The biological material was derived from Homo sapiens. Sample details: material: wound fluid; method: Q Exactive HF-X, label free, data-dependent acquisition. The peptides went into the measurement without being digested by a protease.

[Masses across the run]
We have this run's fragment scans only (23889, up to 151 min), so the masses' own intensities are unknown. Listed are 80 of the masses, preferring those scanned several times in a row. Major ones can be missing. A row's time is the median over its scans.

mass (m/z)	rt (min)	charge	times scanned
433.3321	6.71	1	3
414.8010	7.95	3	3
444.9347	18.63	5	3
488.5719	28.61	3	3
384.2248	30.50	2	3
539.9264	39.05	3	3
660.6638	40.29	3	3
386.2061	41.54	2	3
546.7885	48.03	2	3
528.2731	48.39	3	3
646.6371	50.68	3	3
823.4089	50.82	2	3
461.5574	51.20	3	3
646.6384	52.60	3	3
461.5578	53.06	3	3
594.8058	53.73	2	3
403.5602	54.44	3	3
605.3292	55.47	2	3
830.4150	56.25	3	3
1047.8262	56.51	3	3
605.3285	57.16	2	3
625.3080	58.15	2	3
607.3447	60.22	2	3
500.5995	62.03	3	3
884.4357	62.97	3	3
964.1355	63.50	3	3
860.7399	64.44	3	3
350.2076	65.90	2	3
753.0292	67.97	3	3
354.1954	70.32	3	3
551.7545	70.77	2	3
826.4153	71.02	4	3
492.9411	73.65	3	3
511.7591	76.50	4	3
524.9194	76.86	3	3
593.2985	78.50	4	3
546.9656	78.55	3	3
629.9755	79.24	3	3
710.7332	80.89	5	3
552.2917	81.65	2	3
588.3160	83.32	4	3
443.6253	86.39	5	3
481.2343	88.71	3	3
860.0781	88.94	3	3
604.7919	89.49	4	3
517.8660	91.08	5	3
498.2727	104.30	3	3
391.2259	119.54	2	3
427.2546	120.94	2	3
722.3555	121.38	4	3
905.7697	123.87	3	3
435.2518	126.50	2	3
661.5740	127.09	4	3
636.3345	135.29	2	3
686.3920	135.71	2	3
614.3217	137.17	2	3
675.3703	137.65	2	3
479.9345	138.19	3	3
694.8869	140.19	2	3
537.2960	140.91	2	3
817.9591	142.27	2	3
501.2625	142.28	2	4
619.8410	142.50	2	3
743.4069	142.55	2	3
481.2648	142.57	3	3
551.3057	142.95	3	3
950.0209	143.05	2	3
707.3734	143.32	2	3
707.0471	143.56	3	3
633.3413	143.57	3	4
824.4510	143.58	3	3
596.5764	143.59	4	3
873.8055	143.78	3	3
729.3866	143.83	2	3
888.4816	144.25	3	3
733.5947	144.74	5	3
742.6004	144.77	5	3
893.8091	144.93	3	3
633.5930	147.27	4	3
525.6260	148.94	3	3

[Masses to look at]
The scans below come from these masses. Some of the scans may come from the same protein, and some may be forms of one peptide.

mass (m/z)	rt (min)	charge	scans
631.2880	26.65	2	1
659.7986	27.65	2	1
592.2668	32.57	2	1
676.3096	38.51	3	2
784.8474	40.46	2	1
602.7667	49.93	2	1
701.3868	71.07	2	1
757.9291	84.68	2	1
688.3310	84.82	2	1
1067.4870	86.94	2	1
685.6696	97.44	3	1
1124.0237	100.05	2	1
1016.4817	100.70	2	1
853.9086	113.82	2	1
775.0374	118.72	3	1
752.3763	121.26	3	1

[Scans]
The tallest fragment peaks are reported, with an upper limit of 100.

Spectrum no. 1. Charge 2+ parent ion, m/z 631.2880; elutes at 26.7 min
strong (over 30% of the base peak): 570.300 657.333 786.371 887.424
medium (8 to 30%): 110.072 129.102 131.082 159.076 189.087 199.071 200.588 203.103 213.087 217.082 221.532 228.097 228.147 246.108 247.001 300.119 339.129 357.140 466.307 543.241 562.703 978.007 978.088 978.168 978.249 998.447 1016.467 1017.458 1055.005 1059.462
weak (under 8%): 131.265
Leading candidate: TGSETESPRNPS (confident, 99%)
Interpreted peaks: 657.333 y6 | 570.300 y5 | 887.424 y8 | 786.371 y7 | 357.140 b4-H2O | 203.103 y2 | 228.097 b3-H2O | 159.076 b2 | 217.082 int SE | 1059.462 b10 | 1016.467 y9 | 998.447 y9-H2O | 131.082 a2 | 300.119 y3-NH3 | 543.241 y10-H2O²⁺ | 199.071 int SE-H2O | 246.108 b3 | 189.087 int SE-CO

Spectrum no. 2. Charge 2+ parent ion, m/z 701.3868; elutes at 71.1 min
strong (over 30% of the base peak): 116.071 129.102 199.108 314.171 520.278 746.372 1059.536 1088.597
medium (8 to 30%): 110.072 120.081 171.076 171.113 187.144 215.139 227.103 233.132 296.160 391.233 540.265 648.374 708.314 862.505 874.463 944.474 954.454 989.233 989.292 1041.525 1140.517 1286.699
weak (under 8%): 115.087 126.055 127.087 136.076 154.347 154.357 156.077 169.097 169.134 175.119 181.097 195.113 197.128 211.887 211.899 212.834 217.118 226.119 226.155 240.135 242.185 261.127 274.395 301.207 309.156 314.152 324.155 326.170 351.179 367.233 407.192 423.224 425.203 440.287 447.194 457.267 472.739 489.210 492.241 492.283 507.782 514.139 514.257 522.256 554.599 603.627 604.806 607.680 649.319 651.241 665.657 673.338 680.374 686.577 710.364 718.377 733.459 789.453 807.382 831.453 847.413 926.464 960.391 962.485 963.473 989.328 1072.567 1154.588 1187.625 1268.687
Leading candidate: TIKPPPVEPEPTP (confident, 99%)
Interpreted peaks: 199.108 y2-H2O | 116.071 y1 | 1059.536 y10 | 1088.597 b10 | 520.278 int PPPVE | 314.171 y3 | 862.505 b8 | 187.144 a2 | 944.474 y9-H2O | 391.233 int PPPV | 296.160 y3-H2O | 1286.699 b12 | 1041.525 y10-H2O | 540.265 y5 | 215.139 b2 | 962.485 y9 | 425.203 y4-H2O | 423.224 int PPVE | 733.459 b7 | 649.319 int PPVEPE | 324.155 int PEP | 217.118 y2 | 1268.687 b12-H2O | 1187.625 y11 | 326.170 int PVE | 197.128 b2-H2O | 440.287 b4 | 847.413 y8-H2O | 522.256 y5-H2O | 367.233 b7²⁺

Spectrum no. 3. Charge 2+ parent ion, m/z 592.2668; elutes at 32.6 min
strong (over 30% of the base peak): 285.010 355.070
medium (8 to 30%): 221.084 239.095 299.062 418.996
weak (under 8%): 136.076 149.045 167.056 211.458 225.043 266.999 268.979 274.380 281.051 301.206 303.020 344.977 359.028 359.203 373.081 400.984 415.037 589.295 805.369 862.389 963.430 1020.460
Leading candidate: YGTGSETESPR (fairly confident, 90%)
Interpreted peaks: 862.389 y8 | 136.076 imm(Y) | 1020.460 y10 | 589.295 y5 | 359.203 y3 | 963.430 y9 | 805.369 y7

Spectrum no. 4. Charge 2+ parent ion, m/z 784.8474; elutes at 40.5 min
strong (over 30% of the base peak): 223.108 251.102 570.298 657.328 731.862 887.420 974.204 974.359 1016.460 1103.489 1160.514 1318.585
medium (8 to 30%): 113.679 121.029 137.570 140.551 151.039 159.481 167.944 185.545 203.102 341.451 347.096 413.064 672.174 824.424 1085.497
Relative to scan 1, this peptide measures about 307.12 Da heavier. Recurring here: that scan's y2, y5, y6, y8 and y9.
Leading candidate: SYGTGSETESPRNPS (confident, 99%)
Interpreted peaks: 223.108 a2 | 887.420 y8 | 1160.514 y11 | 657.328 y6 | 570.298 y5 | 1016.460 y9 | 1318.585 y13 | 251.102 b2 | 1103.489 y10 | 203.102 y2

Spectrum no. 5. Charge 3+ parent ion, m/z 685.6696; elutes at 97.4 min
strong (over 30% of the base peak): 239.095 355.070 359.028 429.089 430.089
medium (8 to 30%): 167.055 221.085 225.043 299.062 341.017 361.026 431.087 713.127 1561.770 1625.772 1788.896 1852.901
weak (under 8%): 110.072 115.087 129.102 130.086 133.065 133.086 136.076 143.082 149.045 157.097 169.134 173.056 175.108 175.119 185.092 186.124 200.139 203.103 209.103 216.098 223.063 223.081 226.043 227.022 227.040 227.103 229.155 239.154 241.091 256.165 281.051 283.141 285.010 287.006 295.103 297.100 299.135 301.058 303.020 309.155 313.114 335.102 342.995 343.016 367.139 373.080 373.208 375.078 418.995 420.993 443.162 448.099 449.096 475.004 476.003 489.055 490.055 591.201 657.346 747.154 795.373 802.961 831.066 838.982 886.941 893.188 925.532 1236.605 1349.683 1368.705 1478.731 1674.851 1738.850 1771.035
Leading candidate: TTNIM[Oxidation]EILRGDFSSANNR (fairly confident, 90%)
Interpreted peaks: 1788.896 y16-CH4SO | 1561.770 y14-CH4SO | 1625.772 y14 | 1852.901 y16 | 1674.851 y15-CH4SO | 1478.731 y13 | 1349.683 y12 | 795.373 y7 | 1738.850 y15 | 1236.605 y11 | 175.108 a2 | 203.103 b2 | 185.092 b2-H2O | 299.135 b3-H2O | 175.119 y1

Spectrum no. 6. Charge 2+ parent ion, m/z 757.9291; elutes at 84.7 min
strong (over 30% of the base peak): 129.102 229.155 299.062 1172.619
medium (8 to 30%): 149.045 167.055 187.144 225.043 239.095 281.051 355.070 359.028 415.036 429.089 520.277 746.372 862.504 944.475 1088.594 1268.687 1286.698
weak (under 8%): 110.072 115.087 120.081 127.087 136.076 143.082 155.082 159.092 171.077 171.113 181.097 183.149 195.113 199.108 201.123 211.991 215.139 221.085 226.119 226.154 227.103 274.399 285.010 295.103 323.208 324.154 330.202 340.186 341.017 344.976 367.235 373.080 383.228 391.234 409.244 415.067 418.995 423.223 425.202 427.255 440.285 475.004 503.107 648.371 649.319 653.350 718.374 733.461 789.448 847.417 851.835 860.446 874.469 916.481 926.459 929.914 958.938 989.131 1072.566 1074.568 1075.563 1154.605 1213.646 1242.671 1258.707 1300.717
Against scan 2, the neutral mass is about 113.08 Da heavier. Recurring here: that scan's b2, b4, b7, b7²⁺, b8, b10 and b12. Moved by the same mass: scan 2's y1 to 229.155 (y2 here), y2 to 330.202 (y3 here), y3 to 427.255 (y4 here), y5 to 653.350 (y6 here), y9 to 1075.563 (y10 here).
Leading candidate: TIKPPPVEPEPTPI (confident, 99%)
Interpreted peaks: 229.155 y2 | 1172.619 y11 | 1286.698 b12 | 520.277 int PPPVE | 1088.594 b10 | 862.504 b8 | 187.144 a2 | 1268.687 b12-H2O | 1154.605 y11-H2O | 427.255 y4 | 391.234 int PPPV | 653.350 y6 | 1258.707 a12 | 409.244 y4-H2O | 215.139 b2 | 1075.563 y10 | 649.319 int PPVEPE | 425.202 int PEPT | 330.202 y3 | 423.223 int PPVE | 733.461 b7 | 440.285 b4 | 324.154 int PEP | 323.208 int KPP | 367.235 b7²⁺ | 1300.717 y12

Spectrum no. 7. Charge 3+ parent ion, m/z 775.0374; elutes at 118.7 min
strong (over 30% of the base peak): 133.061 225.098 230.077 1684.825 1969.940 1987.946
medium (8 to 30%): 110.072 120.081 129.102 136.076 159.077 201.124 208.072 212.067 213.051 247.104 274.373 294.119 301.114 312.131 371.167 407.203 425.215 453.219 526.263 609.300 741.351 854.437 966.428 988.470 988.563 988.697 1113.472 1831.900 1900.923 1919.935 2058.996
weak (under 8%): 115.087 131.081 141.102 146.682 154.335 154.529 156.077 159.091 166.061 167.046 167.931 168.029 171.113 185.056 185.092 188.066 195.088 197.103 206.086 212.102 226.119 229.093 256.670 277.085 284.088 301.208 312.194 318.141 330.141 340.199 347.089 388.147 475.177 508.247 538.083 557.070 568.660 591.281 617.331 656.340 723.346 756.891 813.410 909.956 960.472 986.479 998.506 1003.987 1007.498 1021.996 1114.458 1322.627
Leading candidate: SHSLTTNIM[Oxidation]EILRGDFSSANN (confident, 99%)
Interpreted peaks: 225.098 b2 | 133.061 y1 | 230.077 y2-NH3 | 1684.825 b15 | 1987.946 b18-H2O | 247.104 y2 | 854.437 b8 | 1900.923 b17-H2O | 1831.900 b16 | 312.131 b3 | 120.081 imm(F) | 2058.996 b19-H2O | 741.351 b7 | 110.072 imm(H) | 294.119 b3-H2O | 159.077 int SA | 301.114 y3-NH3 | 425.215 b4 | 407.203 b4-H2O | 526.263 b5 | 609.300 b6-H2O | 201.124 int SL | 723.346 b7-H2O | 508.247 b5-H2O | 197.103 a2 | 229.093 y2-H2O | 756.891 b13²⁺ | 1322.627 y12 | 131.081 int SA-CO | 388.147 y4-NH3 | 277.085 int M[Oxidation]E | 318.141 y3 | 475.177 y5-NH3

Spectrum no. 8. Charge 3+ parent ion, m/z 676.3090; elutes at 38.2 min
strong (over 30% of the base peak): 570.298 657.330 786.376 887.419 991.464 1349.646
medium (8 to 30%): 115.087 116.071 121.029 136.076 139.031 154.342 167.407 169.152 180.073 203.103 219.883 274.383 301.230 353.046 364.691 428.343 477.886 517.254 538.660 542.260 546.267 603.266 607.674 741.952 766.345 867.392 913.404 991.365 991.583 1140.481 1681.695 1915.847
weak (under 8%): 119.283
Against scan 4, the neutral mass is about 458.22 Da heavier. Shared peaks include that scan's y2, y5, y6 and y8.
Leading candidate: RGGSTSYGTGSETESPRNPS (fairly confident, 90%)
Interpreted peaks: 887.419 y8 | 657.330 y6 | 786.376 y7 | 570.298 y5 | 1140.481 b12 | 766.345 b8 | 546.267 b6 | 203.103 y2 | 867.392 b9 | 136.076 imm(Y)

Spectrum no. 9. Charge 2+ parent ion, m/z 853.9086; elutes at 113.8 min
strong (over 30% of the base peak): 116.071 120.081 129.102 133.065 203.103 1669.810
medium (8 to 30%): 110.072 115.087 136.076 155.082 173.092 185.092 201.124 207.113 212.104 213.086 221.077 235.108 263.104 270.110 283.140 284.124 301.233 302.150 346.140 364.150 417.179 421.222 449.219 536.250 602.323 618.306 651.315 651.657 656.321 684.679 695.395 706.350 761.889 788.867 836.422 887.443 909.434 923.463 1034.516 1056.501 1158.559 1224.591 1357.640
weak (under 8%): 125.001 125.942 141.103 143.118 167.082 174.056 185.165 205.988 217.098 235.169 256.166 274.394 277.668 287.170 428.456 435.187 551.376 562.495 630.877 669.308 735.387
Leading candidate: FDTASTGKTFPGFFSP (confident, 99%)
Interpreted peaks: 120.081 imm(F) | 116.071 y1 | 203.103 y2 | 263.104 b2 | 235.108 a2 | 651.315 y6 | 302.150 int FPG | 364.150 b3 | 346.140 b3-H2O | 536.250 y5-H2O | 909.434 b9 | 185.092 y2-H2O | 417.179 b4-H2O | 1056.501 b10 | 1357.640 b13 | 449.219 int FPGF | 287.170 int TGK | 435.187 b4

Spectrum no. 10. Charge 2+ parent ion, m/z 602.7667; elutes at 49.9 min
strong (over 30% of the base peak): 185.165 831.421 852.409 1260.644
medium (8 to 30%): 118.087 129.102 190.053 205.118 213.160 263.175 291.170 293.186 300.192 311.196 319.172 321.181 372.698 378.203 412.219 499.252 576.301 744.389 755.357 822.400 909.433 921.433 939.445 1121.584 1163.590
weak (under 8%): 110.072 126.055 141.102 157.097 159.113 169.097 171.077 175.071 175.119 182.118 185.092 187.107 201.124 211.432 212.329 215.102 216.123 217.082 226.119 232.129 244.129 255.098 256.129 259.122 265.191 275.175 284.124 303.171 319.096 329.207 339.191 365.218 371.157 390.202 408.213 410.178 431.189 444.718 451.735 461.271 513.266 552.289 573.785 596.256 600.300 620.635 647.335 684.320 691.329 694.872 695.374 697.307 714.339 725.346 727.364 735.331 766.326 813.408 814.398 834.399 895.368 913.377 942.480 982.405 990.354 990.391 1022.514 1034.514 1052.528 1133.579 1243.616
Leading candidate: GSAGHWTSESSV (fairly confident, 90%)
Interpreted peaks: 205.118 y2 | 118.087 y1 | 596.256 b6 | 913.377 b9 | 110.072 imm(H) | 697.307 b7 | 410.178 b5 | 766.326 b8-H2O | 982.405 b10-H2O | 187.107 y2-H2O | 895.368 b9-H2O

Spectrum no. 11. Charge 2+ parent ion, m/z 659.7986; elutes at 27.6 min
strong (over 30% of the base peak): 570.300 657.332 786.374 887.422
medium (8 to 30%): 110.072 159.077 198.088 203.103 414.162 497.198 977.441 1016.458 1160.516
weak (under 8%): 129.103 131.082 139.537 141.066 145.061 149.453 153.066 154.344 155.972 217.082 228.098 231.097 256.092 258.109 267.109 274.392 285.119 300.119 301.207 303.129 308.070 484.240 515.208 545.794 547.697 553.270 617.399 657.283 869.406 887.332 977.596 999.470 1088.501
Relative to scan 1, the neutral mass is about 57.02 Da heavier. The peaks in common include that scan's y2, y5, y6, y7, y8 and y9. Moved by the same mass: that scan's b3 to 303.129 (b4 here).
Leading candidate: GTGSETESPRNPS (confident, 99%)
Interpreted peaks: 887.422 y8 | 657.332 y6 | 570.300 y5 | 786.374 y7 | 1016.458 y9 | 203.103 y2 | 1160.516 y11 | 159.077 b2 | 198.088 b3-H2O | 414.162 b5-H2O | 869.406 y8-H2O | 141.066 b2-H2O | 300.119 y3-NH3 | 217.082 int SE | 515.208 b6-H2O | 231.097 int ET | 145.061 int GS | 553.270 y5-NH3 | 285.119 b4-H2O | 303.129 b4 | 131.082 a2

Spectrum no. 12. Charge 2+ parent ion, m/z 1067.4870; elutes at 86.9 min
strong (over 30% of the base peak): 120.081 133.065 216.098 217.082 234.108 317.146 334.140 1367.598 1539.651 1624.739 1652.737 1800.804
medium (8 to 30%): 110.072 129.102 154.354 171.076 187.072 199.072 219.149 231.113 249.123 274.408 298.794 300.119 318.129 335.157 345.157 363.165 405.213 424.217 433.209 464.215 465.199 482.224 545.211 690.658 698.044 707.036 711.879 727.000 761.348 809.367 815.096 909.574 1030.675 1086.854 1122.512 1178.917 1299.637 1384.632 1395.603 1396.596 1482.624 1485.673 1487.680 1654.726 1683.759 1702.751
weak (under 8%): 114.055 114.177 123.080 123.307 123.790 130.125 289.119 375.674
Leading candidate: GEFVSETESRGSESGIFTNT (confident, 99%)
Interpreted peaks: 120.081 imm(F) | 1652.737 b16 | 1624.739 a16 | 216.098 y2-H2O | 334.140 b3 | 217.082 y2-NH3 | 317.146 y3-H2O | 1539.651 b15 | 234.108 y2 | 1800.804 y17 | 1367.598 y13-NH3 | 318.129 y3-NH3 | 1122.512 b10 | 1396.596 b13 iso1 | 1485.673 y14 | 335.157 y3 | 187.072 b2 | 1395.603 b13 | 482.224 y4 | 1384.632 y13 | 249.123 int FT | 1482.624 b14 | 231.113 int FT-H2O | 465.199 y4-NH3 | 1683.759 y16-H2O | 363.165 int FTN | 405.213 a4 | 464.215 y4-H2O | 345.157 int FTN-H2O | 433.209 b4

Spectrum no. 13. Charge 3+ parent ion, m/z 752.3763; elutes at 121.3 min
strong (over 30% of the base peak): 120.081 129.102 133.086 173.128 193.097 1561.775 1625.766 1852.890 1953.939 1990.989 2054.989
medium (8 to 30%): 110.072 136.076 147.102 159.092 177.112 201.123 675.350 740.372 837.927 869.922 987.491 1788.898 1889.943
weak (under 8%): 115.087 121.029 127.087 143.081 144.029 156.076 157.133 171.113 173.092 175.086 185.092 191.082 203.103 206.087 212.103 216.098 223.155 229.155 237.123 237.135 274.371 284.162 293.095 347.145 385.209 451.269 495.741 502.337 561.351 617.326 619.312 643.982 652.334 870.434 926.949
Leading candidate: SLTTNIM[Oxidation]EILRGDFSSANNR (fairly confident, 90%)
Interpreted peaks: 1990.989 y18-CH4SO | 2054.989 y18 | 1561.775 y14-CH4SO | 1852.890 b17 | 1625.766 y14 | 1953.939 y17 | 173.128 a2 | 120.081 imm(F) | 1788.898 y16-CH4SO | 1889.943 y17-CH4SO | 837.927 y15-CH4SO²⁺ | 201.123 b2 | 675.350 y12²⁺ | 869.922 y15²⁺ | 284.162 b3-H2O | 385.209 b4-H2O | 926.949 b17²⁺

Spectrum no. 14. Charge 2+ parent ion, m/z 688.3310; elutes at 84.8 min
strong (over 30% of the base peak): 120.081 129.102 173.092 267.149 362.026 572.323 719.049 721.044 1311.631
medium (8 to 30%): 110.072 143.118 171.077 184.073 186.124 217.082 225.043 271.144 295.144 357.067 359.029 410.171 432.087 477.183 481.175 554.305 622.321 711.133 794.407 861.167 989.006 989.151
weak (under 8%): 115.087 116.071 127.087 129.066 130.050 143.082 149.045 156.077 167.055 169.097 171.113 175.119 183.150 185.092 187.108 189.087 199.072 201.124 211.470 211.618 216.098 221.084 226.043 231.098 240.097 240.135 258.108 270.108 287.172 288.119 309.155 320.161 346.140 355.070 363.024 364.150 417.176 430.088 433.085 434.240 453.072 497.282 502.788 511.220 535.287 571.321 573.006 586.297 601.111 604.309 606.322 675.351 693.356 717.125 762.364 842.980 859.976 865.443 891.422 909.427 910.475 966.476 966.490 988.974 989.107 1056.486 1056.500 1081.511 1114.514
Leading candidate: FFDTASTGKTFPG (confident, 98%)
Interpreted peaks: 120.081 imm(F) | 267.149 a2 | 173.092 y2 | 794.407 y8 | 295.144 b2 | 410.171 b3 | 1081.511 y11 | 346.140 int FDT-H2O | 606.322 y6 | 1056.500 b10 | 270.108 int DTA-H2O | 511.220 b4 | 320.161 y3 | 288.119 int DTA | 434.240 int GKTF | 287.172 int TGK | 865.443 y9 | 966.490 y10 | 364.150 int FDT

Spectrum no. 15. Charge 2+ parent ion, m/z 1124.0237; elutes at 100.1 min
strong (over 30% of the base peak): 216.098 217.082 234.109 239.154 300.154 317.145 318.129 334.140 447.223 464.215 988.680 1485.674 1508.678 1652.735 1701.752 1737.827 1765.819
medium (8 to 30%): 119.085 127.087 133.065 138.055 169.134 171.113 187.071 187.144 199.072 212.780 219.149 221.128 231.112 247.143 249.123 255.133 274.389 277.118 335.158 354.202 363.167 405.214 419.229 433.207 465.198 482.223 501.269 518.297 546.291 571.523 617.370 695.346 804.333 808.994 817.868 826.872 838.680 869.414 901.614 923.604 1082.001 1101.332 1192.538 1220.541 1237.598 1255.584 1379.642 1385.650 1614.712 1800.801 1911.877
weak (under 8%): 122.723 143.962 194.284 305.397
Against scan 12, this peptide measures about 113.07 Da heavier. The peaks in common include scan 12's y2, y3, y4, y14 and y17. Shifted by that mass: scan 12's b3 to 447.223 (b4 here), b4 to 546.291 (b5 here), b13 to 1508.678 (b14 here), b15 to 1652.735 (b16 here), b16 to 1765.819 (b17 here).
Leading candidate: LGEFVSETESRGSESGIFTNT (confident, 99%)
Interpreted peaks: 1765.819 b17 | 1701.752 y16 | 216.098 y2-H2O | 1737.827 a17 | 447.223 b4 | 334.140 int GEF | 1652.735 b16 | 1485.674 y14 | 217.082 y2-NH3 | 300.154 b3 | 234.109 y2 | 1508.678 b14 | 317.145 y3-H2O | 318.129 y3-NH3 | 464.215 y4-H2O | 433.207 int GEFV | 826.872 b16²⁺ | 419.229 a4 | 171.113 b2 | 817.868 b16-H2O²⁺ | 1255.584 y12 | 465.198 y4-NH3 | 546.291 b5 | 1800.801 y17 | 518.297 a5 | 1614.712 y15 | 249.123 int FT | 277.118 int EF | 482.223 y4 | 1379.642 b13 | 405.214 int SGIF | 219.149 int FV-CO | 335.158 y3 | 221.128 int FT-CO | 363.167 int FTN | 187.071 int GE | 231.112 int FT-H2O | 247.143 int FV

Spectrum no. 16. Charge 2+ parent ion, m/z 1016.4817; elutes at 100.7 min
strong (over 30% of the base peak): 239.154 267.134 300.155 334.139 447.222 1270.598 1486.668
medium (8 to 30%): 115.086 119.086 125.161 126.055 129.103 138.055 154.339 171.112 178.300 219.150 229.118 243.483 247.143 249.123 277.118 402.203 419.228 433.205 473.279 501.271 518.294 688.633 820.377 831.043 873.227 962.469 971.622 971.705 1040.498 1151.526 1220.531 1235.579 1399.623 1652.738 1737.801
Against scan 15, this peptide measures about 215.08 Da lighter. Shared peaks include scan 15's b2, b3, b4 and b16. Moved by the same mass: that scan's y4 to 267.134 (y2 here), y12 to 1040.498 (y10 here), y14 to 1270.598 (y12 here), y15 to 1399.623 (y13 here), y16 to 1486.668 (y14 here).
Leading candidate: LGEFVSETESRGSESGIFT (confident, 99%)
Interpreted peaks: 1486.668 y14 | 300.155 b3 | 267.134 y2 | 1270.598 y12 | 334.139 int GEF | 447.222 b4 | 1652.738 b16 | 171.112 b2 | 249.123 y2-H2O | 277.118 int EF | 433.205 int GEFV | 1399.623 y13 | 1040.498 y10 | 419.228 y4-H2O | 1235.579 b11 | 1151.526 y11-H2O | 219.150 int FV-CO | 247.143 int FV

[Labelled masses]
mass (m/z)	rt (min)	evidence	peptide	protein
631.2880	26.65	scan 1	TGSETESPRNPS	FGA
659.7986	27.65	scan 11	GTGSETESPRNPS	FGA
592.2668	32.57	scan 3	YGTGSETESPR	FGA
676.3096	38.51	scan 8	RGGSTSYGTGSETESPRNPS	FGA
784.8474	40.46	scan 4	SYGTGSETESPRNPS	FGA
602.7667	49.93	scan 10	GSAGHWTSESSV	FGA
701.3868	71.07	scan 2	TIKPPPVEPEPTP	TTN
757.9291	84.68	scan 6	TIKPPPVEPEPTPI	TTN
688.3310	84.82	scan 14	FFDTASTGKTFPG	FGA
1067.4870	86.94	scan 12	GEFVSETESRGSESGIFTNT	FGA
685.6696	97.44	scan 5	TTNIM[Oxidation]EILRGDFSSANNR	FGA
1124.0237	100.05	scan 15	LGEFVSETESRGSESGIFTNT	FGA
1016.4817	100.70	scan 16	LGEFVSETESRGSESGIFT	FGA
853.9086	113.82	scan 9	FDTASTGKTFPGFFSP	FGA
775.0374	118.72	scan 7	SHSLTTNIM[Oxidation]EILRGDFSSANN	FGA
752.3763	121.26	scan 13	SLTTNIM[Oxidation]EILRGDFSSANNR	FGA

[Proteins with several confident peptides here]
- Scans 1, 3, 4, 5, 7, 8, 9, 10, 11, 12, 13, 14, 15 and 16: 14 peptides of Fibrinogen alpha chain (FGA, P02671). These scans cover residues 102-123, 271-290, 368-379, 519-535 and 537-557 of its 866 residues.
- Scans 2 and 6: 2 peptides of Titin (TTN, Q8WZ42). These scans cover residues 11958-11971 of its 34350 residues.